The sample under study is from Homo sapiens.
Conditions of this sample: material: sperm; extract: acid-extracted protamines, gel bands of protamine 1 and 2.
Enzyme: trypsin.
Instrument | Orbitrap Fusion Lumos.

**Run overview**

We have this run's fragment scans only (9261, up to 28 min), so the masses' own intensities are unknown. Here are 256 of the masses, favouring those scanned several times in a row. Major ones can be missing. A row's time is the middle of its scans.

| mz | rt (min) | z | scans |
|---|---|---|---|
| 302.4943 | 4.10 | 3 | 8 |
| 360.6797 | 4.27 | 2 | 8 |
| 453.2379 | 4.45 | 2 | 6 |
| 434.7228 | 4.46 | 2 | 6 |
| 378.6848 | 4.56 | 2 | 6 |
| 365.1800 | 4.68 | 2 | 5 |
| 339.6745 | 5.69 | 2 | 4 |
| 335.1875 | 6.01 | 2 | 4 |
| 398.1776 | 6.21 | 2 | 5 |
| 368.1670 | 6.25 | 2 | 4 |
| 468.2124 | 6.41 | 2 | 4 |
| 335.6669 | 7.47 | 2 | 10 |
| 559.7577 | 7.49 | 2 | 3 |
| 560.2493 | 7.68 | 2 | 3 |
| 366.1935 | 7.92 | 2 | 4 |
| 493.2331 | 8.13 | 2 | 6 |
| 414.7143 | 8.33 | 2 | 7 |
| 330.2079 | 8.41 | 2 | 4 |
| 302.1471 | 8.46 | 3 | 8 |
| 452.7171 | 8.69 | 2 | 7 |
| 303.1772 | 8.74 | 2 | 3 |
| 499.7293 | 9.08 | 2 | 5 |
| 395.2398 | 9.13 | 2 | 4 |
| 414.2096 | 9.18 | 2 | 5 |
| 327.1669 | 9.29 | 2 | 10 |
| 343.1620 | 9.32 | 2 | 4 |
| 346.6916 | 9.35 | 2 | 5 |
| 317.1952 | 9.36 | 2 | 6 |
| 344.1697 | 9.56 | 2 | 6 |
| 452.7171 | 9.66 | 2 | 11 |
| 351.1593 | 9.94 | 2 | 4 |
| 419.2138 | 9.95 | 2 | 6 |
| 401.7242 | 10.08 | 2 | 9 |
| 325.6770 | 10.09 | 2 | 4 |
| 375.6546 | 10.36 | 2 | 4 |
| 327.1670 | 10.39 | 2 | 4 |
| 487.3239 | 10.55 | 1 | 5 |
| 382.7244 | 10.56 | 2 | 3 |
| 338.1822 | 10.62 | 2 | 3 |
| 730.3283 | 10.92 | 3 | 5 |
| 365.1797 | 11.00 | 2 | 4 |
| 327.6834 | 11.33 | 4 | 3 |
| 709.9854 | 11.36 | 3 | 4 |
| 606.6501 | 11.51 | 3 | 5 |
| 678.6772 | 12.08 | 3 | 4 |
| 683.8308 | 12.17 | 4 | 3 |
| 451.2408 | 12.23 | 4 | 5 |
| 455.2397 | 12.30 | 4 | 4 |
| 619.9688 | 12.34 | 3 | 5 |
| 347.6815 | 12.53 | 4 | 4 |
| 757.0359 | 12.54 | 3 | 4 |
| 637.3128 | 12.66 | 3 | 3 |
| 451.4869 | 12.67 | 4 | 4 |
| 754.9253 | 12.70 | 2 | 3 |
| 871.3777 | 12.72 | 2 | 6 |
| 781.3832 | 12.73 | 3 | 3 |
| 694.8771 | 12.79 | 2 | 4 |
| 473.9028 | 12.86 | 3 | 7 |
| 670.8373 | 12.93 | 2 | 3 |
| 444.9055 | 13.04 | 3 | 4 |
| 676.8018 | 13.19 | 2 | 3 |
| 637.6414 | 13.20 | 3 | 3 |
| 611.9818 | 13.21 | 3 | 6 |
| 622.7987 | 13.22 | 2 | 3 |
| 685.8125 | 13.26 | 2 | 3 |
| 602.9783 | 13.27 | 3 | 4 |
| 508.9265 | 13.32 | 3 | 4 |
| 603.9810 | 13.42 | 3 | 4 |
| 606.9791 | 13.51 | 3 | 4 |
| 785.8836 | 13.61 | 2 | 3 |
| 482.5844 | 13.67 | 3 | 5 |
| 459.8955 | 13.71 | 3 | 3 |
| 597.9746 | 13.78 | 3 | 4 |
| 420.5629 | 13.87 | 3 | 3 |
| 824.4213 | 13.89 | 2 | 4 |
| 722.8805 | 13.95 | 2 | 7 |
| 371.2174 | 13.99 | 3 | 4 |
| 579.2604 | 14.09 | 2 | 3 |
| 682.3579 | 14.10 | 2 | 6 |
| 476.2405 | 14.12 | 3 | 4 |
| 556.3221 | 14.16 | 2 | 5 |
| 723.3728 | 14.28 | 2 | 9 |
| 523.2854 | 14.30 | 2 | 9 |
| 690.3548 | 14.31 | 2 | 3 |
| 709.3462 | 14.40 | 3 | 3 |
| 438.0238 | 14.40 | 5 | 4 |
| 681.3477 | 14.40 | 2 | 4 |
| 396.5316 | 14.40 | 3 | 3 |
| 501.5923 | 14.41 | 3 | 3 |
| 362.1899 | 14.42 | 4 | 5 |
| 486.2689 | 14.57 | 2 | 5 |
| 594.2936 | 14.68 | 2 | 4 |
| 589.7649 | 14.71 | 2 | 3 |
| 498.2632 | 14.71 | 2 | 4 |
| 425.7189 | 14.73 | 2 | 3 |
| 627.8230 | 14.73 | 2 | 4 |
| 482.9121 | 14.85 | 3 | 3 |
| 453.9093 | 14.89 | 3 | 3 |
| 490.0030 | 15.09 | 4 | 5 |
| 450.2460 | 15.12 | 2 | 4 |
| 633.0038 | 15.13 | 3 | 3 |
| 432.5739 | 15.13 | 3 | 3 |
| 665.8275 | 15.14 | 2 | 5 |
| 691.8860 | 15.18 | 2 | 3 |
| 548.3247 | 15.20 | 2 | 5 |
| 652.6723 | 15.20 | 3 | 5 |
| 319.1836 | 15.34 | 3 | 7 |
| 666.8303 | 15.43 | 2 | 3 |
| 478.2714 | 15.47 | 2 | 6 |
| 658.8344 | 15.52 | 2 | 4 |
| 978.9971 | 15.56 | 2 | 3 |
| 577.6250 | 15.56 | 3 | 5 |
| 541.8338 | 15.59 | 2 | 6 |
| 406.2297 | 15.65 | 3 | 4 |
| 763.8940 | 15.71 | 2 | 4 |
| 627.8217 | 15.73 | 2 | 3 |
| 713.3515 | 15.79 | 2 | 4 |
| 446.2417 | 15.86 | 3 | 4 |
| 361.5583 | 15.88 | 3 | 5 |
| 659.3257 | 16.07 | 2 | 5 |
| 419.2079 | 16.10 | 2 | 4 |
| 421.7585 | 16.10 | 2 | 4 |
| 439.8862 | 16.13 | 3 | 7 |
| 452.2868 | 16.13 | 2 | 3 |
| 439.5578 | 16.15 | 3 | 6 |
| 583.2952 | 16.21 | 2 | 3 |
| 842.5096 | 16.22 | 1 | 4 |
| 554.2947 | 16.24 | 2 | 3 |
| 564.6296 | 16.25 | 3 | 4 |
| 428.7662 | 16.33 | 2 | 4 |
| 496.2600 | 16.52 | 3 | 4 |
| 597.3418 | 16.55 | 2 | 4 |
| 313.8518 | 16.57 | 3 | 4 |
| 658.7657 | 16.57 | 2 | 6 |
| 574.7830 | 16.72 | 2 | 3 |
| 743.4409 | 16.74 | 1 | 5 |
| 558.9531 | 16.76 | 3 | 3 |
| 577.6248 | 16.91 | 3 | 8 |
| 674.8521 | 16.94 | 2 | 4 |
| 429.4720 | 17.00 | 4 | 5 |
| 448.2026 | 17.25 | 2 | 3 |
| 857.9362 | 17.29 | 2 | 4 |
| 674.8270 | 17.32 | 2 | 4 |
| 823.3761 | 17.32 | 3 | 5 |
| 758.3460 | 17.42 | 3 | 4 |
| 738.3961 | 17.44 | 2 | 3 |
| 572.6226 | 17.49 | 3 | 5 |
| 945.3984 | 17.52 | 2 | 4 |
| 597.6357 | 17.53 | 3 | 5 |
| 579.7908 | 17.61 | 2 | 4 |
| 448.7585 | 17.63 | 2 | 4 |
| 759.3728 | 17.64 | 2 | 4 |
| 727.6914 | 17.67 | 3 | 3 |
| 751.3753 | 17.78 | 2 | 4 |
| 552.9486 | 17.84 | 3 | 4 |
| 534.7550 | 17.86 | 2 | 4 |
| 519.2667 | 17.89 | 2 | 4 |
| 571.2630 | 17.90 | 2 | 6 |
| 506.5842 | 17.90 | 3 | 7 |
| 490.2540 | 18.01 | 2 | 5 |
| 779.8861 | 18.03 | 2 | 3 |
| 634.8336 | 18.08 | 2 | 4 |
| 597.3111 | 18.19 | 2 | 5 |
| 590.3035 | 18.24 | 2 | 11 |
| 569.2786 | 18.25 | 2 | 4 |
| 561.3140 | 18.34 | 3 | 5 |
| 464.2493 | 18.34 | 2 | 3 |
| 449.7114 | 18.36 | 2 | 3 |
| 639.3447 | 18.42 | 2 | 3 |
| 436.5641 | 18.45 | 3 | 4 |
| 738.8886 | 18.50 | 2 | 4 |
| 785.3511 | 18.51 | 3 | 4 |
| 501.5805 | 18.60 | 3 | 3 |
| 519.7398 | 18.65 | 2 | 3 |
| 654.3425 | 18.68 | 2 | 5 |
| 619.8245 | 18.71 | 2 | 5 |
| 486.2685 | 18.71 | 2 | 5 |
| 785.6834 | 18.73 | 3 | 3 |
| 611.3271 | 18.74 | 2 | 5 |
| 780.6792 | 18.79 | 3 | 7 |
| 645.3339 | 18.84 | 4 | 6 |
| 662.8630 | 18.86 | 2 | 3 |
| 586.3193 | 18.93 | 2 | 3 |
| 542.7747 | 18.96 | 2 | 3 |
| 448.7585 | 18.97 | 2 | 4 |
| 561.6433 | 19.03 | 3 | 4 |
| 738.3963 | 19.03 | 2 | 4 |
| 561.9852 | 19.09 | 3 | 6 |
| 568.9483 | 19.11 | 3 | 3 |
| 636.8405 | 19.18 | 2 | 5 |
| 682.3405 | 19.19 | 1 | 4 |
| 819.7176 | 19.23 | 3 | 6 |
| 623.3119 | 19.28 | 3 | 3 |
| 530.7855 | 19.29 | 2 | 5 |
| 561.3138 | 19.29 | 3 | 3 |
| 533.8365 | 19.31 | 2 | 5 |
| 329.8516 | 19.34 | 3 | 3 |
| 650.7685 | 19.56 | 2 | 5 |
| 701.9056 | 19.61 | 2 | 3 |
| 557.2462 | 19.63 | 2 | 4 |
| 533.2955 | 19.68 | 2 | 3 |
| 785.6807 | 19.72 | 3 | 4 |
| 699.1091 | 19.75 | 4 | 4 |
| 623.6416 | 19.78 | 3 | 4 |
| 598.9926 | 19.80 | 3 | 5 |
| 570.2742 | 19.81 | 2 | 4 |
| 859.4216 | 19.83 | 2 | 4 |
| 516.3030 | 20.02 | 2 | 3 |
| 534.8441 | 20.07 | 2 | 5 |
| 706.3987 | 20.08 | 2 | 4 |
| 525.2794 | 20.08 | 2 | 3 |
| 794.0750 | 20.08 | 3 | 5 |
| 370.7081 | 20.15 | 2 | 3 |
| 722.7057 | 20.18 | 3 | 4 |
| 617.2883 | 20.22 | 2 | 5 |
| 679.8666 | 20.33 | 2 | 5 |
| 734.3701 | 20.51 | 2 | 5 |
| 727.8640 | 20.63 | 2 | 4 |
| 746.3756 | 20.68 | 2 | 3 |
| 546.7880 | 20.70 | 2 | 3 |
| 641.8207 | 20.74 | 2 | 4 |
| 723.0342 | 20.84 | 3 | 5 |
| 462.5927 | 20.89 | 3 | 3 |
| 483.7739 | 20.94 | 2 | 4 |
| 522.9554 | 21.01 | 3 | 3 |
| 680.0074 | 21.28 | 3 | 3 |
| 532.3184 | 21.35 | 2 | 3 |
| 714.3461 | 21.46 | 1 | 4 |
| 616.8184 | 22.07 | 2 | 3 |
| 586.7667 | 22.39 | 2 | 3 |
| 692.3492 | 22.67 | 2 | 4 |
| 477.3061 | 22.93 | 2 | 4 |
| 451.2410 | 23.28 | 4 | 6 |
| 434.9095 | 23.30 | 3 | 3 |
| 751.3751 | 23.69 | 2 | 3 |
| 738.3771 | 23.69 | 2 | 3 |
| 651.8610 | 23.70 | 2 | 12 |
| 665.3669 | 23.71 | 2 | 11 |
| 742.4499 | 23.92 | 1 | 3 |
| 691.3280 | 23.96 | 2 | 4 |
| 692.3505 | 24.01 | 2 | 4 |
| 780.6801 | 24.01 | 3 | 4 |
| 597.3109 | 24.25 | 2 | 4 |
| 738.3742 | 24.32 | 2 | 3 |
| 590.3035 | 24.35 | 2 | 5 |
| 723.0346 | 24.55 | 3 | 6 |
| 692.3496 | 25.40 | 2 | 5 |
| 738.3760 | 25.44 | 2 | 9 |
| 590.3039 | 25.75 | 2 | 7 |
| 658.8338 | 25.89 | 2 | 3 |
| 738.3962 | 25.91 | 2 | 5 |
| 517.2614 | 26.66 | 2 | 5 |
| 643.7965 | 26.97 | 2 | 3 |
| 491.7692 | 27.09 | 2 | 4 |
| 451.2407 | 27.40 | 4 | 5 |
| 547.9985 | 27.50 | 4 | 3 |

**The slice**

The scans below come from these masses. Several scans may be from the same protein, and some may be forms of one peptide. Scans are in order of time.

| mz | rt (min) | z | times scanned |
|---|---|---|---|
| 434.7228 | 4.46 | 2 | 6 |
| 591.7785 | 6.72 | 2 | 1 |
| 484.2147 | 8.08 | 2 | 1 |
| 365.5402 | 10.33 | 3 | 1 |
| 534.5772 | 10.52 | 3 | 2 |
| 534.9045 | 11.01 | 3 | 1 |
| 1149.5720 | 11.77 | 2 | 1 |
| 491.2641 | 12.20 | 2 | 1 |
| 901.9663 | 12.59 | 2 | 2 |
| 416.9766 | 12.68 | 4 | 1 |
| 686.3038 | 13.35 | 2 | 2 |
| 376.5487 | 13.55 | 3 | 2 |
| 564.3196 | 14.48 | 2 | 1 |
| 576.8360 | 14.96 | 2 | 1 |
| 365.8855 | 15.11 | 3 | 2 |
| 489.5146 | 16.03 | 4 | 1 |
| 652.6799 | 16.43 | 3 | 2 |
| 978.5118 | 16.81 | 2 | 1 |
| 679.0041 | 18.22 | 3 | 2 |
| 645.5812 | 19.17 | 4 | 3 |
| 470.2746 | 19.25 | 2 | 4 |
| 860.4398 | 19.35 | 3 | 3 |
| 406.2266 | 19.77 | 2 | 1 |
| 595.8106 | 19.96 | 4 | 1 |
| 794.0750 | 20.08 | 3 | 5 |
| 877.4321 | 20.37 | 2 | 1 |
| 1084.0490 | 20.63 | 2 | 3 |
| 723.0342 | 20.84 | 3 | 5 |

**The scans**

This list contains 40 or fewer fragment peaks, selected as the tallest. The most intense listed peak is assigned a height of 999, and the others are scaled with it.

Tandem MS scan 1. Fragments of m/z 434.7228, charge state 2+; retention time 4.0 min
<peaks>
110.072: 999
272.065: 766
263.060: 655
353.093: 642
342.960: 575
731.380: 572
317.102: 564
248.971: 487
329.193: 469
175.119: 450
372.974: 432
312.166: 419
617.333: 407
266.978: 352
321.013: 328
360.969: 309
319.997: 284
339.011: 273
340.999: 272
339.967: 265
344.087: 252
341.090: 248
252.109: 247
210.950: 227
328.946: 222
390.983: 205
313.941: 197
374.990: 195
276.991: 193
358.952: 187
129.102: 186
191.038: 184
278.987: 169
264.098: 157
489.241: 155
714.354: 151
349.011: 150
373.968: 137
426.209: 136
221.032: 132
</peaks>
Assignment: HNKQEGR [95%]
Ions assigned:
- 175.12: y1
- 489.24: y4
- 617.33: y5
- 731.38: y6
- 252.11: b2
- 714.35: y6-17
- 426.21: p-17^2+
- 110.07: Imm-H

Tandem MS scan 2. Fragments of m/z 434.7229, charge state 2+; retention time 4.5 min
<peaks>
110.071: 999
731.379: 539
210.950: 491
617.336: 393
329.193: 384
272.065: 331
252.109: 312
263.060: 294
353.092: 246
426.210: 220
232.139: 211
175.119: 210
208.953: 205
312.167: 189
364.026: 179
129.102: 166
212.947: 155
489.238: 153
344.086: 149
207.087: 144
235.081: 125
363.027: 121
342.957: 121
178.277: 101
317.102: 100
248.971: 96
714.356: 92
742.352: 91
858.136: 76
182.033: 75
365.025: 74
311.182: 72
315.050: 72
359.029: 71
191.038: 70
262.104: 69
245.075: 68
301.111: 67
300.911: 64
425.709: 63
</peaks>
The same precursor as scan 1 and at about the same time. Shared peaks include that scan's b2, y1, y4, y5 and y6.
Assignment: HNKQEGR [98%]
Ions assigned:
- 175.12: y1
- 232.14: y2
- 489.24: y4
- 617.34: y5
- 731.38: y6
- 252.11: b2
- 714.36: y6-17
- 235.08: b2-17
- 426.21: p-17^2+
- 110.07: Imm-H

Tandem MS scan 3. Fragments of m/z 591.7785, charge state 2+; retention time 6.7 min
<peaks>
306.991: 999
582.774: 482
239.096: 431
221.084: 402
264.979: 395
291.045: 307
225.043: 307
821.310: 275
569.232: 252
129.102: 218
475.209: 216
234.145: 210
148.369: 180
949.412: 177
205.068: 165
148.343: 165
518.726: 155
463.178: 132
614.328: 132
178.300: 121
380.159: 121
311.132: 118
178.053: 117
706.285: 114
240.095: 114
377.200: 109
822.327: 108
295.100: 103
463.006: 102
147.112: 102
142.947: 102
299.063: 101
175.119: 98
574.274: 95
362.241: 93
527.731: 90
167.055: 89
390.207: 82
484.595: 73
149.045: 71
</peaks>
Assignment: (pyro)-QEGRDHDKSK [99%]
Ions assigned:
- 147.11: y1
- 234.15: y2
- 362.24: y3
- 614.33: y5
- 569.23: b5
- 706.29: b6
- 821.31: b7
- 949.41: b8
- 475.21: b8^2+
- 518.73: b9^2+
- 129.10: y1-18
- 582.77: p-18^2+

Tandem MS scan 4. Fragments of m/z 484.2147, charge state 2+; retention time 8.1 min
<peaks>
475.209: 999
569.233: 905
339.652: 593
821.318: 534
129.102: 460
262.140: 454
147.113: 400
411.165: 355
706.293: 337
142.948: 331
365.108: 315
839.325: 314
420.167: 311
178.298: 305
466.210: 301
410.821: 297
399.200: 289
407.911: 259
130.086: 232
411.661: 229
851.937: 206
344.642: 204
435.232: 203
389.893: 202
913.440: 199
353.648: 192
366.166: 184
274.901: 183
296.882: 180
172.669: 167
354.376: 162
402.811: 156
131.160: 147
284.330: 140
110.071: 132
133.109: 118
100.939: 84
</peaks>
Against scan 3, this peptide measures about 215.13 Da lighter. The peaks in common include that scan's b5, b6, b7 and y1. Shifted by that mass, divided by the ion's charge: that scan's b9^2+ to 411.17 (b7^2+ here), y5 to 399.20 (y3 here).
Assignment: (pyro)-QEGRDHDK [90%]
Ions assigned:
- 147.11: y1
- 262.14: y2
- 399.20: y3
- 569.23: b5
- 706.29: b6
- 353.65: b6^2+
- 821.32: b7
- 411.17: b7^2+
- 129.10: y1-18
- 130.09: y1-17
- 344.64: b6-18^2+
- 475.21: p-18^2+
- 110.07: Imm-H

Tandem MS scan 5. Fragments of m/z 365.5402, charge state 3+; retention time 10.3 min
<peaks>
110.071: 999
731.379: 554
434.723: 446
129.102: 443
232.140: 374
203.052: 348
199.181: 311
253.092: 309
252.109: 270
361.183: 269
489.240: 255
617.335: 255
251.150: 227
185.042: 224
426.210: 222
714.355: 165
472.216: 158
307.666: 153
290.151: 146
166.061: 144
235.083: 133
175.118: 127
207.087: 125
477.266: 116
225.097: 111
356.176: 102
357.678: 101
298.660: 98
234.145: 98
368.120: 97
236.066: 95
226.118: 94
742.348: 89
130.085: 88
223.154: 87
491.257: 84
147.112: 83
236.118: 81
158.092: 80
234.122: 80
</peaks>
Relative to scan 2, the neutral mass is about 226.17 Da heavier. The peaks in common include scan 2's y1, y2, y4, y5 and y6.
Assignment: LLHNKQEGR [99%]
Ions assigned:
- 175.12: y1
- 232.14: y2
- 361.18: y3
- 489.24: y4
- 617.34: y5
- 731.38: y6
- 434.72: y7^2+
- 290.15: y7^3+
- 158.09: y1-17
- 472.22: y4-17
- 236.12: y4-18^2+
- 714.36: y6-17
- 357.68: y6-17^2+
- 426.21: y7-17^2+
- 199.18: a2
- 223.15: LH-28 internal
- 251.15: LH internal
- 252.11: HN internal
- 110.07: Imm-H

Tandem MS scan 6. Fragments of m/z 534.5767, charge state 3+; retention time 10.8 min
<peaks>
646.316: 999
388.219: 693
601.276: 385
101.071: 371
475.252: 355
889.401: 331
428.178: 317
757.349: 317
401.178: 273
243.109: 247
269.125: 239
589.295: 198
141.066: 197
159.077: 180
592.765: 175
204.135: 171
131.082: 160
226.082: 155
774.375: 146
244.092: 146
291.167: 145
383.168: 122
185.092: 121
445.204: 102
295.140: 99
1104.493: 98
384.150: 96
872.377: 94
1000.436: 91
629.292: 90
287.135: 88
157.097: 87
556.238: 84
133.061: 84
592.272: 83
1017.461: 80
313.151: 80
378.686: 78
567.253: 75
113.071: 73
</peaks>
Assignment: GTQNPSQDQGNSPSGK [99%]
Ions assigned:
- 204.14: y2
- 291.17: y3
- 388.22: y4
- 475.25: y5
- 589.30: y6
- 646.32: y7
- 774.38: y8
- 889.40: y9
- 445.20: y9^2+
- 1017.46: y10
- 1104.49: y11
- 601.28: y12^2+
- 159.08: b2
- 287.14: b3
- 401.18: b4
- 629.29: y7-17
- 757.35: y8-17
- 378.69: y8-18^2+
- 872.38: y9-17
- 1000.44: y10-17
- 592.27: y12-18^2+
- 592.77: y12-17^2+
- 141.07: b2-18
- 269.13: b3-18
- 383.17: b4-18
- 384.15: b4-17
- 567.25: b6-18
- 131.08: a2
- 157.10: PS-28 internal
- 185.09: PS internal
- 243.11: QN internal
- 244.09: QD internal
- 295.14: PSQ-18 internal
- 313.15: PSQ internal
- 428.18: PSQD internal
- 556.24: PSQDQ internal
- 101.07: Imm-Q

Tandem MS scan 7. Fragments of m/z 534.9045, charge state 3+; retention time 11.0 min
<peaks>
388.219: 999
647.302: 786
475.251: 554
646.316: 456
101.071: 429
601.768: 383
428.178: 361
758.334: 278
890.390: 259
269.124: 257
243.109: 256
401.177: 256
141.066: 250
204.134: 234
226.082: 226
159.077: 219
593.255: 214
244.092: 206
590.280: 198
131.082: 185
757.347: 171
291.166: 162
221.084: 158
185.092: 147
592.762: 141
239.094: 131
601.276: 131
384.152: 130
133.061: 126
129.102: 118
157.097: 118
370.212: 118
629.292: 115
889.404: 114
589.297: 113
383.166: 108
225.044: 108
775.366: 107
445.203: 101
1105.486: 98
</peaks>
Compared with scan 6, the neutral mass is about 0.98 Da heavier. The peaks in common include that scan's b2, b4, y2, y3, y4 and y5. Shifted by that mass: scan 6's y6 to 590.28, y7 to 647.30, y8 to 775.37, y9 to 890.39, y11 to 1105.49.
Assignment: GTQNPSQDQGN(deam)SPSGK [80%] or GTQNPSQDQ(deam)GNSPSGK [10%] or GTQNPSQ(deam)DQGNSPSGK [5%]
Ions assigned (top candidate):
- 204.13: y2
- 291.17: y3
- 388.22: y4
- 475.25: y5
- 590.28: y6
- 647.30: y7
- 775.37: y8
- 890.39: y9
- 1105.49: y11
- 601.77: y12^2+
- 159.08: b2
- 401.18: b4
- 129.10: y1-18
- 370.21: y4-18
- 629.29: y7-18
- 757.35: y8-18
- 758.33: y8-17
- 592.76: y12-18^2+
- 593.26: y12-17^2+
- 141.07: b2-18
- 269.12: b3-18
- 383.17: b4-18
- 384.15: b4-17
- 131.08: a2
- 157.10: PS-28 internal
- 185.09: PS internal
- 243.11: QN internal
- 244.09: QD internal
- 428.18: PSQD internal
- 101.07: Imm-Q

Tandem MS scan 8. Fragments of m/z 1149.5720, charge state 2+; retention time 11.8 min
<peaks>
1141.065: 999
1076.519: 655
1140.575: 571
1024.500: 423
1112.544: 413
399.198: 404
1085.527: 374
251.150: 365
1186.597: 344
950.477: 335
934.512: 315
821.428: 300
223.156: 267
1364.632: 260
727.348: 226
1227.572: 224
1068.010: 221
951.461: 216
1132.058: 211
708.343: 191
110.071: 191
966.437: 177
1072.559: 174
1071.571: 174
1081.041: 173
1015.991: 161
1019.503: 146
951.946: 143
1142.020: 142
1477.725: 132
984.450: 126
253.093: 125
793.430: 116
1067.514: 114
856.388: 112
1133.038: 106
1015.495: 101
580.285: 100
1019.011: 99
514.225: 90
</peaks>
Against scan 4, this peptide measures about 1330.71 Da heavier. Shared peaks include that scan's y3. Shifted by that mass, divided by the ion's charge: that scan's b6^2+ to 1019.01 (b18^2+ here), b7^2+ to 1076.52 (b19^2+ here).
Assignment: HLGGSQQLLHN(deam)KQEGRDHDK [99%]
Ions assigned:
- 399.20: y3
- 514.23: y4
- 727.35: y6
- 856.39: y7
- 984.45: y8
- 1112.54: y9
- 1227.57: y10
- 1364.63: y11
- 1477.73: y12
- 1024.50: y18^2+
- 1081.04: y19^2+
- 251.15: b2
- 580.29: b6
- 708.34: b7
- 821.43: b8
- 934.51: b9
- 1071.57: b10
- 1186.60: b11
- 950.48: b17^2+
- 1019.01: b18^2+
- 1076.52: b19^2+
- 966.44: y8-18
- 1015.50: y18-18^2+
- 1015.99: y18-17^2+
- 1067.51: b19-18^2+
- 1068.01: b19-17^2+
- 223.16: a2
- 793.43: a8
- 1140.58: p-18^2+
- 1141.07: p-17^2+
- 253.09: HN(deam) internal
- 110.07: Imm-H

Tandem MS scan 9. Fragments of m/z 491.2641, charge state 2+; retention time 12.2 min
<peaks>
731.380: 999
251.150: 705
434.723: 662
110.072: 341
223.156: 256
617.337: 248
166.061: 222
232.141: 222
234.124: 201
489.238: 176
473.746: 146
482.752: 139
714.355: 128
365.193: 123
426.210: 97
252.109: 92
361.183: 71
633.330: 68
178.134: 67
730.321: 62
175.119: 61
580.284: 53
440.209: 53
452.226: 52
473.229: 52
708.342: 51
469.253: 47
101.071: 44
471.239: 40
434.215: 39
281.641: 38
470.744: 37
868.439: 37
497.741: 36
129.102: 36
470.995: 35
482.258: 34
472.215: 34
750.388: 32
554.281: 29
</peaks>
Relative to scan 2, this peptide measures about 113.08 Da heavier. The peaks in common include that scan's y1, y2, y4, y5 and y6. Shifted by that mass: that scan's b2 to 365.19 (b3 here).
Assignment: LHNKQEGR [99%]
Ions assigned:
- 175.12: y1
- 232.14: y2
- 361.18: y3
- 489.24: y4
- 617.34: y5
- 731.38: y6
- 868.44: y7
- 434.72: y7^2+
- 251.15: b2
- 365.19: b3
- 750.39: b6
- 472.22: y4-17
- 714.36: y6-17
- 426.21: y7-17^2+
- 223.16: a2
- 482.26: p-18^2+
- 482.75: p-17^2+
- 252.11: HN internal
- 101.07: Imm-Q
- 110.07: Imm-H

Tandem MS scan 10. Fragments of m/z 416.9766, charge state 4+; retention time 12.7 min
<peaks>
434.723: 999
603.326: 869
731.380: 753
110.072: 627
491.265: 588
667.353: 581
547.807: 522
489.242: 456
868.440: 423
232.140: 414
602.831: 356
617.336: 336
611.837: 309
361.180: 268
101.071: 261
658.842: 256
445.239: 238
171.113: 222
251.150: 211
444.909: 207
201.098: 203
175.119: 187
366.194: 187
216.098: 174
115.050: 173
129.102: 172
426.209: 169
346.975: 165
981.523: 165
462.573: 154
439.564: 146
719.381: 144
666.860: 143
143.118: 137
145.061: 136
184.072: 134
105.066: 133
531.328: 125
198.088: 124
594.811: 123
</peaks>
Compared with scan 5, this peptide measures about 570.28 Da heavier. Shared peaks include scan 5's y1, y2, y3, y4, y5, y6 and y7^2+.
Assignment: LGGSQQLLHNKQEGR [99%]
Ions assigned:
- 175.12: y1
- 232.14: y2
- 361.18: y3
- 489.24: y4
- 617.34: y5
- 731.38: y6
- 366.19: y6^2+
- 868.44: y7
- 434.72: y7^2+
- 981.52: y8
- 491.27: y8^2+
- 547.81: y9^2+
- 611.84: y10^2+
- 719.38: y12^2+
- 171.11: b2
- 426.21: y7-17^2+
- 602.83: y10-18^2+
- 603.33: y10-17^2+
- 666.86: y11-18^2+
- 143.12: a2
- 115.05: GG internal
- 145.06: GS internal
- 198.09: SQ-18 internal
- 216.10: SQ internal
- 251.15: LH internal
- 101.07: Imm-Q
- 110.07: Imm-H

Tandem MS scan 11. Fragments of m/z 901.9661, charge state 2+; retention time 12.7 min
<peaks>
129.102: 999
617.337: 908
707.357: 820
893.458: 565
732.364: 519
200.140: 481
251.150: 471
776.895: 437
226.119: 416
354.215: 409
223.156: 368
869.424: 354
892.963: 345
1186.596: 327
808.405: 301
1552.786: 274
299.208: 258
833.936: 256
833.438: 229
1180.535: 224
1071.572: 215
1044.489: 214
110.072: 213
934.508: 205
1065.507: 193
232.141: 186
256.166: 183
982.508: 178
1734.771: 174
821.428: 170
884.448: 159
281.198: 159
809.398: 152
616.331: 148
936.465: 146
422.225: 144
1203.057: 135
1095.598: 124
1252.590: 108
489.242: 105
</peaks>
Relative to scan 8, the neutral mass is about 495.21 Da lighter. The peaks in common include that scan's b2, b8, b9, b10 and b11. Moved by the same mass: scan 8's y6 to 232.14 (y2 here), y8 to 489.24 (y4 here), y9 to 617.34 (y5 here), y10 to 732.36 (y6 here), y11 to 869.42 (y7 here).
Assignment: HLGGSQQLLHN(deam)KQEGR [99%]
Ions assigned:
- 232.14: y2
- 489.24: y4
- 617.34: y5
- 732.36: y6
- 869.42: y7
- 982.51: y8
- 1095.60: y9
- 1552.79: y14
- 776.90: y14^2+
- 833.44: y15^2+
- 251.15: b2
- 821.43: b8
- 934.51: b9
- 1071.57: b10
- 1186.60: b11
- 223.16: a2
- 892.96: p-18^2+
- 893.46: p-17^2+
- 110.07: Imm-H
- 833.94: y15^2+ 13C

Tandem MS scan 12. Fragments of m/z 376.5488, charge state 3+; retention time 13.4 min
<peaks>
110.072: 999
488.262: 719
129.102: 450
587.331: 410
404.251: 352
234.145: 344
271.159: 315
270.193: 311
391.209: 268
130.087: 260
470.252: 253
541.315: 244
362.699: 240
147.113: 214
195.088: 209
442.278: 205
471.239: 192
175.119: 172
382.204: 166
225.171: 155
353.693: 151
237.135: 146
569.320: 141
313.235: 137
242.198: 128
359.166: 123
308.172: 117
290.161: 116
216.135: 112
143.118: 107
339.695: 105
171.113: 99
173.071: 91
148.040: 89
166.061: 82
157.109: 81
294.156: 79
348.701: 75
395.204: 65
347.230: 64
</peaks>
Assignment: RLW(diox)VHGLSK [90%]
Ions assigned:
- 147.11: y1
- 234.15: y2
- 347.23: y3
- 404.25: y4
- 541.32: y5
- 271.16: y5^2+
- 270.19: b2
- 488.26: b3
- 587.33: b4
- 362.70: b5^2+
- 391.21: b6^2+
- 129.10: y1-18
- 130.09: y1-17
- 216.14: y2-18
- 470.25: b3-18
- 471.24: b3-17
- 569.32: b4-18
- 353.69: b5-18^2+
- 382.20: b6-18^2+
- 242.20: a2
- 143.12: GL-28 internal
- 171.11: GL internal
- 195.09: HG internal
- 237.14: VH internal
- 294.16: VHG internal
- 308.17: HGL internal
- 395.20: HGLS internal
- 110.07: Imm-H

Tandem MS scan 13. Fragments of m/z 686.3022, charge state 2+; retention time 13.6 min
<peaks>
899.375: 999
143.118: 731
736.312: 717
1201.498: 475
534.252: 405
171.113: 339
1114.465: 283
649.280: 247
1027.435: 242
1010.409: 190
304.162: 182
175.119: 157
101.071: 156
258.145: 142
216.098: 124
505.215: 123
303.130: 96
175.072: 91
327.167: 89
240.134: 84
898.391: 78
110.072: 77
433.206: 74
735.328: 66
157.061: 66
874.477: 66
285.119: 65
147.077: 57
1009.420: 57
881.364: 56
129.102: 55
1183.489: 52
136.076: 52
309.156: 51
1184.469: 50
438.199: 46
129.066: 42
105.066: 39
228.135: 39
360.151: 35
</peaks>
Assignment: GISSQYSN(deam)TEER [99%]
Ions assigned:
- 175.12: y1
- 304.16: y2
- 433.21: y3
- 534.25: y4
- 649.28: y5
- 736.31: y6
- 899.38: y7
- 1027.44: y8
- 1114.47: y9
- 1201.50: y10
- 171.11: b2
- 258.15: b3
- 881.36: y7-18
- 1009.42: y8-18
- 1010.41: y8-17
- 505.22: y8-18^2+
- 1183.49: y10-18
- 1184.47: y10-17
- 240.13: b3-18
- 327.17: b4-18
- 143.12: a2
- 147.08: SS-28 internal
- 157.06: SS-18 internal
- 175.07: SS internal
- 216.10: SQ internal
- 285.12: SSQ-18 internal
- 303.13: SSQ internal
- 101.07: Imm-Q
- 136.08: Imm-Y

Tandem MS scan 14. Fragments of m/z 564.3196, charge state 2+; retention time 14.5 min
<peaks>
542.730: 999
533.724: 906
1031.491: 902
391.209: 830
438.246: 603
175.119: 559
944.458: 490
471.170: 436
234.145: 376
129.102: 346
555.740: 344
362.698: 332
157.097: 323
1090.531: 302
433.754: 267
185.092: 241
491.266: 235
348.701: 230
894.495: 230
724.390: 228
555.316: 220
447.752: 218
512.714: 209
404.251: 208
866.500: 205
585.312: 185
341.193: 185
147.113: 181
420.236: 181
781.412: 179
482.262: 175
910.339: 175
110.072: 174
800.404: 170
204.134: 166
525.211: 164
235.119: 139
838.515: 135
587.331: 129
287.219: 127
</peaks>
The same neutral mass as scan 12, in a different charge state. Shared peaks include that scan's b4, b5^2+, b6^2+, y1, y2 and y4.
Assignment: RLW(diox)VHGLSK [85%] or something unlisted [15%]
Ions assigned:
- 147.11: y1
- 234.15: y2
- 404.25: y4
- 587.33: b4
- 724.39: b5
- 362.70: b5^2+
- 781.41: b6
- 391.21: b6^2+
- 894.50: b7
- 447.75: b7^2+
- 491.27: b8^2+
- 129.10: y1-18
- 482.26: b8-18^2+
- 866.50: a7
- 555.32: p-18^2+
- 110.07: Imm-H

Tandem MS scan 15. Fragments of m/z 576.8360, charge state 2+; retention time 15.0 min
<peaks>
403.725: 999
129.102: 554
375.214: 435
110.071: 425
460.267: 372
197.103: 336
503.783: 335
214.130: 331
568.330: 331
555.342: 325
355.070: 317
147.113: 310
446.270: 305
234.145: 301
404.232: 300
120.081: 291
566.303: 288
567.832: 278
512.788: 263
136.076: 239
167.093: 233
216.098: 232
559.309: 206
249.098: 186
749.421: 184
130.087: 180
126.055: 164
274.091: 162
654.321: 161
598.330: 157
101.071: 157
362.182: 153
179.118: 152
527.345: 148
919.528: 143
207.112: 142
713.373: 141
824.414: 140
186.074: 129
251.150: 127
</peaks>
Compared with scan 14, this peptide measures about 25.03 Da heavier. Recurring here: that scan's y1 and y2. Shifted by that mass, divided by the ion's charge: scan 14's b5 to 749.42, b5^2+ to 375.21, b6^2+ to 403.73, b7 to 919.53, b7^2+ to 460.27.
Assignment: RLWVH(cam)GLSK [90%]
Ions assigned:
- 147.11: y1
- 234.15: y2
- 598.33: y5
- 555.34: b4
- 749.42: b5
- 375.21: b5^2+
- 403.73: b6^2+
- 919.53: b7
- 460.27: b7^2+
- 503.78: b8^2+
- 129.10: y1-18
- 130.09: y1-17
- 527.35: a4
- 567.83: p-18^2+
- 110.07: Imm-H
- 568.33: p-18^2+ 13C

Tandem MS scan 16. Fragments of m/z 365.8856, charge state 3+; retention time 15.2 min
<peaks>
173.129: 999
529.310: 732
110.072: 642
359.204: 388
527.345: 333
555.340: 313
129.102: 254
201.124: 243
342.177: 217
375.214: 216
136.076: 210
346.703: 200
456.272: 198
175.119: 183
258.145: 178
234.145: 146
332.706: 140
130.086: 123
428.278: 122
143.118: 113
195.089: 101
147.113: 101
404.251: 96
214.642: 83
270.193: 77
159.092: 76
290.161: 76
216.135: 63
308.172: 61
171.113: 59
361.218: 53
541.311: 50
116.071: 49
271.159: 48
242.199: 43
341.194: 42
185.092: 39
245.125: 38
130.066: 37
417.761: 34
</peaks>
Relative to scan 15, this peptide measures about 57.02 Da lighter. Shared peaks include scan 15's b4, y1 and y2. Moved by the same mass, divided by the ion's charge: that scan's b5^2+ to 346.70, b6^2+ to 375.21, y5 to 541.31.
Assignment: RLWVHGLSK [99%]
Ions assigned:
- 147.11: y1
- 234.15: y2
- 404.25: y4
- 541.31: y5
- 271.16: y5^2+
- 270.19: b2
- 456.27: b3
- 555.34: b4
- 346.70: b5^2+
- 375.21: b6^2+
- 129.10: y1-18
- 130.09: y1-17
- 216.14: y2-18
- 242.20: a2
- 428.28: a3
- 527.35: a4
- 258.15: GLS internal
- 308.17: HGL internal
- 110.07: Imm-H
- 159.09: Imm-W

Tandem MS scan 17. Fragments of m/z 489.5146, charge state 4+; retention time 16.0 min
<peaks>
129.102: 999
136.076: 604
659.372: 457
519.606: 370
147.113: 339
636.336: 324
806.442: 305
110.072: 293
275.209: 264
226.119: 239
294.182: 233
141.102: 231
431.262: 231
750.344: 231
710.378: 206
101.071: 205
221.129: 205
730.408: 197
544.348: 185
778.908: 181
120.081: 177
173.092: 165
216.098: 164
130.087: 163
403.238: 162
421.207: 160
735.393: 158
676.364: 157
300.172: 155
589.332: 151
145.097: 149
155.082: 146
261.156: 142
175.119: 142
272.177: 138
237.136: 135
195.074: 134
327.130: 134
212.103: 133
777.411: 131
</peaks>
Assignment: LWVHGLSKEQTSVSGAQK [90%]
Ions assigned:
- 147.11: y1
- 589.33: y6
- 676.36: y7
- 777.41: y8
- 710.38: y14^2+
- 778.91: y15^2+
- 519.61: y15^3+
- 300.17: b2
- 129.10: y1-18
- 130.09: y1-17
- 272.18: a2
- 216.10: SGA internal
- 101.07: Imm-Q
- 110.07: Imm-H

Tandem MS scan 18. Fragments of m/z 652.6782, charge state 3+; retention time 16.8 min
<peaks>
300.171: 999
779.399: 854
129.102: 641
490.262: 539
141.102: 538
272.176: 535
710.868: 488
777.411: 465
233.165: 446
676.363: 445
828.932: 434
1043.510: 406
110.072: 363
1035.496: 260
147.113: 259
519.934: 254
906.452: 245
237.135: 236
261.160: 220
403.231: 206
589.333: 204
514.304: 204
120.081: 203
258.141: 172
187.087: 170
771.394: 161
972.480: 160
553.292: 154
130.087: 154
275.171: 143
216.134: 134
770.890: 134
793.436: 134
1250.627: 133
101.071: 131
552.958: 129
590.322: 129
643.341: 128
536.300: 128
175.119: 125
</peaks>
Against scan 17, this peptide measures about 0.98 Da heavier. Shared peaks include scan 17's b2, y1, y6, y7 and y8. Moved by the same mass, divided by the ion's charge: that scan's y14^2+ to 710.87, y15^2+ to 779.40, y15^3+ to 519.93.
Assignment: LWVHGLSKEQ(deam)TSVSGAQK [99%]
Ions assigned:
- 147.11: y1
- 275.17: y2
- 403.23: y4
- 490.26: y5
- 589.33: y6
- 676.36: y7
- 777.41: y8
- 906.45: y9
- 1035.50: y10
- 1250.63: y12
- 710.87: y14^2+
- 779.40: y15^2+
- 519.93: y15^3+
- 828.93: y16^2+
- 552.96: y16^3+
- 300.17: b2
- 536.30: b4
- 793.44: b7
- 129.10: y1-18
- 130.09: y1-17
- 770.89: y15-17^2+
- 272.18: a2
- 216.13: SK internal
- 237.14: VH internal
- 101.07: Imm-Q
- 110.07: Imm-H
- 553.29: y16^3+ 13C
- 771.39: y15-17^2+ 13C

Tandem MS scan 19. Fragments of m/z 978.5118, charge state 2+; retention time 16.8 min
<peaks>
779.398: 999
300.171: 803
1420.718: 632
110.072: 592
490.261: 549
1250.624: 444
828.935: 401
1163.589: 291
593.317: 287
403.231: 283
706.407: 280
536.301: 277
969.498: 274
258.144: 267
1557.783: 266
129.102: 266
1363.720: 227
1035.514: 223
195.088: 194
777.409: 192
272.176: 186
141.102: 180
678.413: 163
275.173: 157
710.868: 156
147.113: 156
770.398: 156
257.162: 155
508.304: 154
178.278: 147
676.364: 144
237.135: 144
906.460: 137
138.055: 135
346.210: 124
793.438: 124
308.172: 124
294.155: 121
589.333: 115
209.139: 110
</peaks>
Same neutral mass as scan 18, at another charge and at about the same time. Shared peaks include that scan's y7, y8, y9, y10, y12, y14^2+, y15^2+ and y16^2+.
Assignment: LWVHGLSKEQ(deam)TSVSGAQK [99%]
Ions assigned:
- 147.11: y1
- 275.17: y2
- 346.21: y3
- 403.23: y4
- 490.26: y5
- 589.33: y6
- 676.36: y7
- 777.41: y8
- 906.46: y9
- 1035.51: y10
- 1163.59: y11
- 1250.62: y12
- 1363.72: y13
- 1420.72: y14
- 710.87: y14^2+
- 1557.78: y15
- 779.40: y15^2+
- 828.94: y16^2+
- 300.17: b2
- 536.30: b4
- 593.32: b5
- 706.41: b6
- 793.44: b7
- 129.10: y1-18
- 257.16: y2-18
- 258.14: y2-17
- 770.40: y15-18^2+
- 272.18: a2
- 508.30: a4
- 678.41: a6
- 969.50: p-18^2+
- 195.09: HG internal
- 209.14: VH-28 internal
- 237.14: VH internal
- 294.16: VHG internal
- 308.17: HGL internal
- 110.07: Imm-H

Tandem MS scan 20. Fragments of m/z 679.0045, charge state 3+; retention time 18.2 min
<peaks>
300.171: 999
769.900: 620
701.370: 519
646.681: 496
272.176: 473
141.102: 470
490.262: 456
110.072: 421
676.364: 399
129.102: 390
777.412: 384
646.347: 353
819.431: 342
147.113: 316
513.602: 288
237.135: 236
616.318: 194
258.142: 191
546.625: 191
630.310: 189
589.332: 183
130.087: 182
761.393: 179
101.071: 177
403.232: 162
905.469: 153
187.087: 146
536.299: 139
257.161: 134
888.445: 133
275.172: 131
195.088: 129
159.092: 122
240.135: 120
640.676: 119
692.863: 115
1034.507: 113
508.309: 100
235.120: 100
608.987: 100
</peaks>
Relative to scan 17, this peptide measures about 79.96 Da heavier. Shared peaks include that scan's b2, y1, y6, y7 and y8.
Assignment: LWVHGLS(ph)KEQTSVSGAQK [98%]
Ions assigned:
- 147.11: y1
- 275.17: y2
- 403.23: y4
- 490.26: y5
- 589.33: y6
- 676.36: y7
- 777.41: y8
- 905.47: y9
- 1034.51: y10
- 300.17: b2
- 536.30: b4
- 129.10: y1-18
- 130.09: y1-17
- 257.16: y2-18
- 258.14: y2-17
- 888.45: y9-17
- 616.32: y12-98^2+
- 701.37: y14-98^2+
- 769.90: y15-98^2+
- 819.43: y16-98^2+
- 272.18: a2
- 646.35: p-98^3+
- 195.09: HG internal
- 237.14: VH internal
- 101.07: Imm-Q
- 110.07: Imm-H
- 159.09: Imm-W
- 646.68: p-98^3+ 13C

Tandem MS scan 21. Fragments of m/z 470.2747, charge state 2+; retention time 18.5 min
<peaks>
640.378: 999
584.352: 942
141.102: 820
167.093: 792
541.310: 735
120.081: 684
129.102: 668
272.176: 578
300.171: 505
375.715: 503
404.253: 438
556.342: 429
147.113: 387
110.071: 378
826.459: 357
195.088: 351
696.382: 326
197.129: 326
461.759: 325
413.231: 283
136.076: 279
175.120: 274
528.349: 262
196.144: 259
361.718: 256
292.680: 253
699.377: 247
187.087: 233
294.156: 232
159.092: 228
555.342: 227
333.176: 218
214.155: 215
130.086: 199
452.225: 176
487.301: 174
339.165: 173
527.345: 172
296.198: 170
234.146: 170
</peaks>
Compared with scan 16, this peptide measures about 156.10 Da lighter. The peaks in common include that scan's y1, y2, y4 and y5. Shifted by that mass: that scan's b3 to 300.17 (b2 here).
Assignment: LWVHGLSK [99%]
Ions assigned:
- 147.11: y1
- 234.15: y2
- 404.25: y4
- 541.31: y5
- 640.38: y6
- 826.46: y7
- 300.17: b2
- 129.10: y1-18
- 130.09: y1-17
- 272.18: a2
- 461.76: p-17^2+
- 294.16: VHG internal
- 110.07: Imm-H
- 159.09: Imm-W

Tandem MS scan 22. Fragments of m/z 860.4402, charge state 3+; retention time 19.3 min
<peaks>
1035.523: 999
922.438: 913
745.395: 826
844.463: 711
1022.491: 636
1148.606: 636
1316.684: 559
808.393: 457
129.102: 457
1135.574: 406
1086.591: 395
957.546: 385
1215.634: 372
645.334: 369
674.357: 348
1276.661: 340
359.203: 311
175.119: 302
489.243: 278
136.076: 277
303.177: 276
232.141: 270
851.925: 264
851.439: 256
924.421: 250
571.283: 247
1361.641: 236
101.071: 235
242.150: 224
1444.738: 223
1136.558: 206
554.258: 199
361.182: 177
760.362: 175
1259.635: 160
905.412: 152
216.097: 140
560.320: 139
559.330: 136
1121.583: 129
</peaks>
Assignment: KQGGSQSSYVLQTEELVAN(deam)KQQR [65%] or KQGGSQSSYVLQTEELVANKQ(deam)QR [25%]
Ions assigned (top candidate):
- 175.12: y1
- 303.18: y2
- 559.33: y4
- 674.36: y5
- 745.40: y6
- 844.46: y7
- 957.55: y8
- 1086.59: y9
- 1215.63: y10
- 1316.68: y11
- 1444.74: y12
- 760.36: b8
- 1022.49: b10
- 1135.57: b11
- 905.41: b9-18
- 216.10: SQ internal
- 242.15: LQ internal
- 101.07: Imm-Q
- 136.08: Imm-Y

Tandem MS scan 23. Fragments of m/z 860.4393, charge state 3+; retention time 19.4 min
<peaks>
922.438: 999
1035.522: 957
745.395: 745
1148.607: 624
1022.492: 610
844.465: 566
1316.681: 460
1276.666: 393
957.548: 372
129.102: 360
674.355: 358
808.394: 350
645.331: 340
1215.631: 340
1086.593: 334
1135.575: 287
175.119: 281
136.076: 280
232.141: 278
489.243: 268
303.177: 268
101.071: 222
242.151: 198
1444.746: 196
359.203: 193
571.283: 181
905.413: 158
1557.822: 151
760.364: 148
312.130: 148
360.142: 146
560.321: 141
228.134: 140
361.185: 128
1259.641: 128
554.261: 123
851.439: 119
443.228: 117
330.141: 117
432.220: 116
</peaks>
Assignment: KQGGSQSSYVLQTEELVANKQ(deam)QR [90%] or KQGGSQSSYVLQTEELVANKQQ(deam)R [10%]
Ions assigned (top candidate):
- 175.12: y1
- 303.18: y2
- 432.22: y3
- 560.32: y4
- 674.36: y5
- 745.40: y6
- 844.47: y7
- 957.55: y8
- 1086.59: y9
- 1215.63: y10
- 1316.68: y11
- 1444.75: y12
- 1557.82: y13
- 760.36: b8
- 1022.49: b10
- 1135.58: b11
- 905.41: b9-18
- 242.15: LQ internal
- 330.14: QGGS internal
- 360.14: TEE internal
- 443.23: ANKQ(deam) internal
- 101.07: Imm-Q
- 136.08: Imm-Y

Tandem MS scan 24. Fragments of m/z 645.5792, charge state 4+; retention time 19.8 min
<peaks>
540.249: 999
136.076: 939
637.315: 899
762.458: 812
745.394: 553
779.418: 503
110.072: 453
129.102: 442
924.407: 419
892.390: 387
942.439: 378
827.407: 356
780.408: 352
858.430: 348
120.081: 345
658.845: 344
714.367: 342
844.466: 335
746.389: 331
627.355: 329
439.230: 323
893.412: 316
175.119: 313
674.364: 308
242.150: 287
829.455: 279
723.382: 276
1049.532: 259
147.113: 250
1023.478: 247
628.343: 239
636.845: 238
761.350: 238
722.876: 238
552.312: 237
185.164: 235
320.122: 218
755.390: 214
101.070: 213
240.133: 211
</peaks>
Assignment: KQGGSQSSYVLQTEELVANKQQ(deam)R [35%] or KQGGSQSSYVLQTEELVAN(deam)KQQR [30%] or KQGGSQSSYVLQTEELVANKQ(deam)QR [25%]
Ions assigned (top candidate):
- 175.12: y1
- 674.36: y5
- 745.39: y6
- 844.47: y7
- 658.85: y11^2+
- 722.88: y12^2+
- 779.42: y13^2+
- 714.37: y12-17^2+
- 240.13: b2-17
- 101.07: Imm-Q
- 136.08: Imm-Y
- 723.38: y12^2+ 13C

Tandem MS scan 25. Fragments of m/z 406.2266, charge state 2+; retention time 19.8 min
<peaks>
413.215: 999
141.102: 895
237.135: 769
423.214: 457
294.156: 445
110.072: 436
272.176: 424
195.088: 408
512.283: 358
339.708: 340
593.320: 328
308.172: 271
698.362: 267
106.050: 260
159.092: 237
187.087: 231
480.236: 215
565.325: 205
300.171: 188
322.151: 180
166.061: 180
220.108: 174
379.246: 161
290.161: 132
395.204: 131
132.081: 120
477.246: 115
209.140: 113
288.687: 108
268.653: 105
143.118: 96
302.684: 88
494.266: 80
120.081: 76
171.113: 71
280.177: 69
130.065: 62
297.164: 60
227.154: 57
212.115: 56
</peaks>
Relative to scan 21, this peptide measures about 128.10 Da lighter. The peaks in common include scan 21's b2. Moved by the same mass: scan 21's y2 to 106.05 (y1 here), y5 to 413.22 (y4 here), y6 to 512.28 (y5 here), y7 to 698.36 (y6 here).
Assignment: LWVHGLS [99%]
Ions assigned:
- 106.05: y1
- 413.22: y4
- 512.28: y5
- 698.36: y6
- 300.17: b2
- 268.65: b4^2+
- 593.32: b5
- 297.16: b5^2+
- 395.20: y4-18
- 272.18: a2
- 565.33: a5
- 294.16: VHG internal
- 308.17: HGL internal
- 423.21: WVH internal
- 480.24: WVHG internal
- 110.07: Imm-H
- 159.09: Imm-W

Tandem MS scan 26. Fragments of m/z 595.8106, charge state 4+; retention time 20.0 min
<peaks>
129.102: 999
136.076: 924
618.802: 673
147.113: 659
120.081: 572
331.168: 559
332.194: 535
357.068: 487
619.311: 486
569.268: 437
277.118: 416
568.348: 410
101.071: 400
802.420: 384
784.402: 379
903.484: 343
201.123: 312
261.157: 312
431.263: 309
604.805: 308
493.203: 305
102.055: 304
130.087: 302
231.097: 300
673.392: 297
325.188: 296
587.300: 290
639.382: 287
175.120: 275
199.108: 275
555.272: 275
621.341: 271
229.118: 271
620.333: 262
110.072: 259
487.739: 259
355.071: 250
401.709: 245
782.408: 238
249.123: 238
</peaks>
Assignment: GRKQGGSQ(deam)SSYVLQTEELVANK [40%] or GRKQ(deam)GGSQSSYVLQTEELVANK [40%] or something unlisted [20%]
Ions assigned (top candidate):
- 147.11: y1
- 261.16: y2
- 332.19: y3
- 431.26: y4
- 673.39: y6
- 903.48: y8
- 487.74: b10^2+
- 569.27: b11^2+
- 618.80: b12^2+
- 129.10: y1-18
- 130.09: y1-17
- 782.41: y14-17^2+
- 101.07: Imm-Q
- 102.06: Imm-E
- 136.08: Imm-Y

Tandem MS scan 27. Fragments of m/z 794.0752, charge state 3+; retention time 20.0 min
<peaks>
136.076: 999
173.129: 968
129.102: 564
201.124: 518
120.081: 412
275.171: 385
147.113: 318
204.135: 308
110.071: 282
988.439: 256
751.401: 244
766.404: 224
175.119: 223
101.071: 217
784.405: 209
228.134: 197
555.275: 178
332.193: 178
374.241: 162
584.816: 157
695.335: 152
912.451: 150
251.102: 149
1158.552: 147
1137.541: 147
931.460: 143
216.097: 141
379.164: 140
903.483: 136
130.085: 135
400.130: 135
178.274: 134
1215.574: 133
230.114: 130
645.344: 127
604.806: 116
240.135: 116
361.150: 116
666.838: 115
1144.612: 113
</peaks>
Assignment: GRKQ(deam)GGSQSSYVLQTEELVANK [30%] or GRKQGGSQ(deam)SSYVLQTEELVANK [25%] or something unlisted [45%]
Ions assigned (top candidate):
- 147.11: y1
- 332.19: y3
- 903.48: y8
- 1144.61: y10
- 1137.54: b11
- 129.10: y1-18
- 130.09: y1-17
- 666.84: b13-17^2+
- 101.07: Imm-Q
- 136.08: Imm-Y

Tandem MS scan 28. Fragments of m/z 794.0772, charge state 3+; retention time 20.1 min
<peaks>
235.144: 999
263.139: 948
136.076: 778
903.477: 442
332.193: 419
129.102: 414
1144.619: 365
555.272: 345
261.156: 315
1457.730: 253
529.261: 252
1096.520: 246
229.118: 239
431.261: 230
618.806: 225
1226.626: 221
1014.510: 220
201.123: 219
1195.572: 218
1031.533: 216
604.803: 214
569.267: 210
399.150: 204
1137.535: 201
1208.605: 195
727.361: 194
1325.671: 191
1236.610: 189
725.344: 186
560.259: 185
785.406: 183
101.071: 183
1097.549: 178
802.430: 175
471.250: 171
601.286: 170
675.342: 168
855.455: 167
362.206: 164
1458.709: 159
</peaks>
Assignment: GRKQ(deam)GGSQSSYVLQTEELVANK [40%] or GRKQGGSQ(deam)SSYVLQTEELVANK [40%] or something unlisted [20%]
Ions assigned (top candidate):
- 261.16: y2
- 332.19: y3
- 431.26: y4
- 802.43: y7
- 903.48: y8
- 1031.53: y9
- 1144.62: y10
- 1137.54: b11
- 569.27: b11^2+
- 618.81: b12^2+
- 675.34: b13^2+
- 129.10: y1-18
- 785.41: y7-17
- 1014.51: y9-17
- 560.26: b11-18^2+
- 235.14: YV-28 internal
- 263.14: YV internal
- 101.07: Imm-Q
- 136.08: Imm-Y

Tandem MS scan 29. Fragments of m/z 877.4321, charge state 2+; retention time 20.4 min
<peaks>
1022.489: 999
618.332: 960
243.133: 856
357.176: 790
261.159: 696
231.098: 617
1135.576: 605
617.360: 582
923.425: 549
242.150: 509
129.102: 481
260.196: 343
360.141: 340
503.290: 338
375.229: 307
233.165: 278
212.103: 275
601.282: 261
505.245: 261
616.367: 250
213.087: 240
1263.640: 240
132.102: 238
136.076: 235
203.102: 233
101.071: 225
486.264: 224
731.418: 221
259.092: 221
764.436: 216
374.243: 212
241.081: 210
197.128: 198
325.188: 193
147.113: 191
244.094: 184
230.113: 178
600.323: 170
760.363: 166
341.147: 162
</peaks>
Against scan 23, this peptide measures about 825.45 Da lighter. Shared peaks include scan 23's b8, b10 and b11. Moved by the same mass: scan 23's y8 to 132.10 (y1 here).
Assignment: KQGGSQSSYVLQTEEL [90%]
Ions assigned:
- 132.10: y1
- 760.36: b8
- 923.43: b9
- 1022.49: b10
- 1135.58: b11
- 1263.64: b12
- 243.13: y2-18
- 601.28: y5-18
- 360.14: TEE internal
- 101.07: Imm-Q
- 136.08: Imm-Y

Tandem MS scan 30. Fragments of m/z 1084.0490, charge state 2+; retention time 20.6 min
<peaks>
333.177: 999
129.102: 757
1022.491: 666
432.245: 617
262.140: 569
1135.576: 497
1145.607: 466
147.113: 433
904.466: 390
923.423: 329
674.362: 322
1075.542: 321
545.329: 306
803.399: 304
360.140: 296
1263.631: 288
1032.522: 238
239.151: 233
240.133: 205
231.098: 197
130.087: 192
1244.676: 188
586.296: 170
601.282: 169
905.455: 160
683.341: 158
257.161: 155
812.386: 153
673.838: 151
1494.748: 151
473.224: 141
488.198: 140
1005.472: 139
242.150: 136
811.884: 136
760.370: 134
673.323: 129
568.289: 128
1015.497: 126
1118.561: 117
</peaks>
Compared with scan 23, this peptide measures about 412.21 Da lighter. The peaks in common include that scan's b10 and b11. Shifted by that mass: that scan's y5 to 262.14 (y2 here), y6 to 333.18 (y3 here), y7 to 432.25 (y4 here), y8 to 545.33 (y5 here), y11 to 904.47 (y8 here).
Assignment: KQGGSQSSYVLQTEELVAN(deam)K [99%]
Ions assigned:
- 147.11: y1
- 262.14: y2
- 333.18: y3
- 432.25: y4
- 545.33: y5
- 904.47: y8
- 1032.52: y9
- 1145.61: y10
- 1244.68: y11
- 257.16: b2
- 586.30: b6
- 673.32: b7
- 923.42: b9
- 1022.49: b10
- 1135.58: b11
- 568.29: b11^2+
- 1263.63: b12
- 811.88: b15^2+
- 129.10: y1-18
- 130.09: y1-17
- 1015.50: y9-17
- 239.15: b2-18
- 240.13: b2-17
- 1005.47: b10-17
- 673.84: b13-18^2+
- 1075.54: p-17^2+
- 231.10: TE internal
- 242.15: LQ internal
- 360.14: TEE internal
- 473.22: TEEL internal
- 488.20: QTEE internal
- 812.39: b15^2+ 13C

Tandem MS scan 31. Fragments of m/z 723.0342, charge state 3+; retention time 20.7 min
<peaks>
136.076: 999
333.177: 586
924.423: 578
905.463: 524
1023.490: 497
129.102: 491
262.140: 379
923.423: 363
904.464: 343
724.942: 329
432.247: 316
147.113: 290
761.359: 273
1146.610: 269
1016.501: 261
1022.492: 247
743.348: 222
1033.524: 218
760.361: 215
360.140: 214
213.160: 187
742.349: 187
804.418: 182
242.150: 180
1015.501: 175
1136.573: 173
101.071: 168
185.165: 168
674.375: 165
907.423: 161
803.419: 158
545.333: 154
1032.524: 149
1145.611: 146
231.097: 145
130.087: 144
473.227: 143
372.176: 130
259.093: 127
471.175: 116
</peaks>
Same neutral mass as scan 30, in a different charge state and at about the same time. Shared peaks include scan 30's y1, y2, y3, y4, y5, y8, y9 and y10.
Assignment: KQGGSQSSYVLQTEELVAN(deam)K [99%]
Ions assigned:
- 147.11: y1
- 262.14: y2
- 333.18: y3
- 432.25: y4
- 545.33: y5
- 674.38: y6
- 803.42: y7
- 904.46: y8
- 1032.52: y9
- 1145.61: y10
- 760.36: b8
- 923.42: b9
- 1022.49: b10
- 129.10: y1-18
- 130.09: y1-17
- 1015.50: y9-17
- 742.35: b8-18
- 185.17: VL-28 internal
- 213.16: VL internal
- 231.10: TE internal
- 242.15: LQ internal
- 259.09: EE internal
- 360.14: TEE internal
- 372.18: EEL internal
- 473.23: TEEL internal
- 101.07: Imm-Q
- 136.08: Imm-Y

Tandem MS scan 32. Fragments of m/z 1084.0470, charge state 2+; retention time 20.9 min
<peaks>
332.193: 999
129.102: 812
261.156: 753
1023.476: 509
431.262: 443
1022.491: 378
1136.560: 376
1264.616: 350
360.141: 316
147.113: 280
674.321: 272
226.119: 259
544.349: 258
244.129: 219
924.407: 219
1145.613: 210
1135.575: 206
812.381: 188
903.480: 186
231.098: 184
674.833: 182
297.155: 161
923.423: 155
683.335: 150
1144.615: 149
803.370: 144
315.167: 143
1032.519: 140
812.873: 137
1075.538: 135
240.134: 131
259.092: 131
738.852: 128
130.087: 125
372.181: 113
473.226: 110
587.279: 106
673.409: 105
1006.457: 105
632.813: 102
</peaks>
Assignment: KQGGSQ(deam)SSYVLQTEELVANK [65%] or KQ(deam)GGSQSSYVLQTEELVANK [20%] or KQGGSQSSYVLQ(deam)TEELVANK [10%]
Ions assigned (top candidate):
- 147.11: y1
- 261.16: y2
- 332.19: y3
- 431.26: y4
- 544.35: y5
- 903.48: y8
- 1144.62: y10
- 587.28: b6
- 924.41: b9
- 1023.48: b10
- 1136.56: b11
- 1264.62: b12
- 632.81: b12^2+
- 683.34: b13^2+
- 812.38: b15^2+
- 129.10: y1-18
- 130.09: y1-17
- 244.13: y2-17
- 315.17: y3-17
- 240.13: b2-17
- 297.16: b3-17
- 1006.46: b10-17
- 738.85: b14-18^2+
- 803.37: b15-18^2+
- 1075.54: p-17^2+
- 231.10: TE internal
- 259.09: EE internal
- 360.14: TEE internal
- 473.23: TEEL internal
- 1145.61: y10 13C

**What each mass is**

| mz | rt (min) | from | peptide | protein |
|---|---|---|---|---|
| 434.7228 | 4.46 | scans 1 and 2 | HNKQEGR | SEMG1 |
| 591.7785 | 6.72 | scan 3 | (pyro)-QEGRDHDKSK | SEMG1 (or a close relative) |
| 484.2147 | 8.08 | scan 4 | (pyro)-QEGRDHDK | SEMG1 (or a close relative) |
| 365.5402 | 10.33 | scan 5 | LLHNKQEGR | SEMG1 |
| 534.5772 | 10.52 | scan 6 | GTQNPSQDQGNSPSGK | SEMG1 (or a close relative) |
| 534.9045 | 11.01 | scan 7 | GTQNPSQDQGN(deam)SPSGK (site uncertain) | SEMG1 (or a close relative) |
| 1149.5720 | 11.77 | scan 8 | HLGGSQQLLHN(deam)KQEGRDHDK | SEMG1 |
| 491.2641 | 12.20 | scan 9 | LHNKQEGR | SEMG1 |
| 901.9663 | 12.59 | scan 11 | HLGGSQQLLHN(deam)KQEGR | SEMG1 |
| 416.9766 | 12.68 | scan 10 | LGGSQQLLHNKQEGR | SEMG1 |
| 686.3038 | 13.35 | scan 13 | GISSQYSN(deam)TEER | SEMG1 |
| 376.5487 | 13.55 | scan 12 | RLW(diox)VHGLSK | SEMG1 (or a close relative) |
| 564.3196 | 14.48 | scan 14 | RLW(diox)VHGLSK | SEMG1 (or a close relative) |
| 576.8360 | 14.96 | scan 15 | RLWVH(cam)GLSK | SEMG1 (or a close relative) |
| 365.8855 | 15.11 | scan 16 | RLWVHGLSK | SEMG1 (or a close relative) |
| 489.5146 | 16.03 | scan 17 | LWVHGLSKEQTSVSGAQK | SEMG1 |
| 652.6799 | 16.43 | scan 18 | LWVHGLSKEQ(deam)TSVSGAQK | SEMG1 |
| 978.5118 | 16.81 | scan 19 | LWVHGLSKEQ(deam)TSVSGAQK | SEMG1 |
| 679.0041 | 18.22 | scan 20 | LWVHGLS(ph)KEQTSVSGAQK | SEMG1 |
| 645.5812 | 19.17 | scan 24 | KQGGSQSSYVLQTEELVANKQQ(deam)R (site uncertain) | SEMG1 |
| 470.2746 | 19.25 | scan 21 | LWVHGLSK | SEMG1 (or a close relative) |
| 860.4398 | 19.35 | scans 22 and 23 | KQGGSQSSYVLQTEELVANKQ(deam)QR (site uncertain) | SEMG1 |
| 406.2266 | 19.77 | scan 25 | LWVHGLS | SEMG1 (or a close relative) |
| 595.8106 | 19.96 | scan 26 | GRKQGGSQ(deam)SSYVLQTEELVANK (site uncertain) | SEMG1 |
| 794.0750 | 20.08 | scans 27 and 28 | GRKQ(deam)GGSQSSYVLQTEELVANK (site uncertain) | SEMG1 |
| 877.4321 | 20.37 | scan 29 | KQGGSQSSYVLQTEEL | SEMG1 |
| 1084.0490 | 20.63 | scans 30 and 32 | KQGGSQSSYVLQTEELVAN(deam)K | SEMG1 |
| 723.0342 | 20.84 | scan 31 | KQGGSQSSYVLQTEELVAN(deam)K | SEMG1 |

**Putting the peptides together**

- Scans 1, 2, 3, 4, 5, 6, 7, 8, 9, 10, 11, 12, 13, 14, 15, 16, 17, 18, 19, 20, 21, 22, 23, 24, 25, 26, 28, 29, 30, 31 and 32: 18 peptides of Semenogelin-1 (SEMG1, P04279). These scans cover residues 99-120 and 138-208 of its 462 residues. 6 of the peptides could also come from a close relative. Scan 27 may belong here too.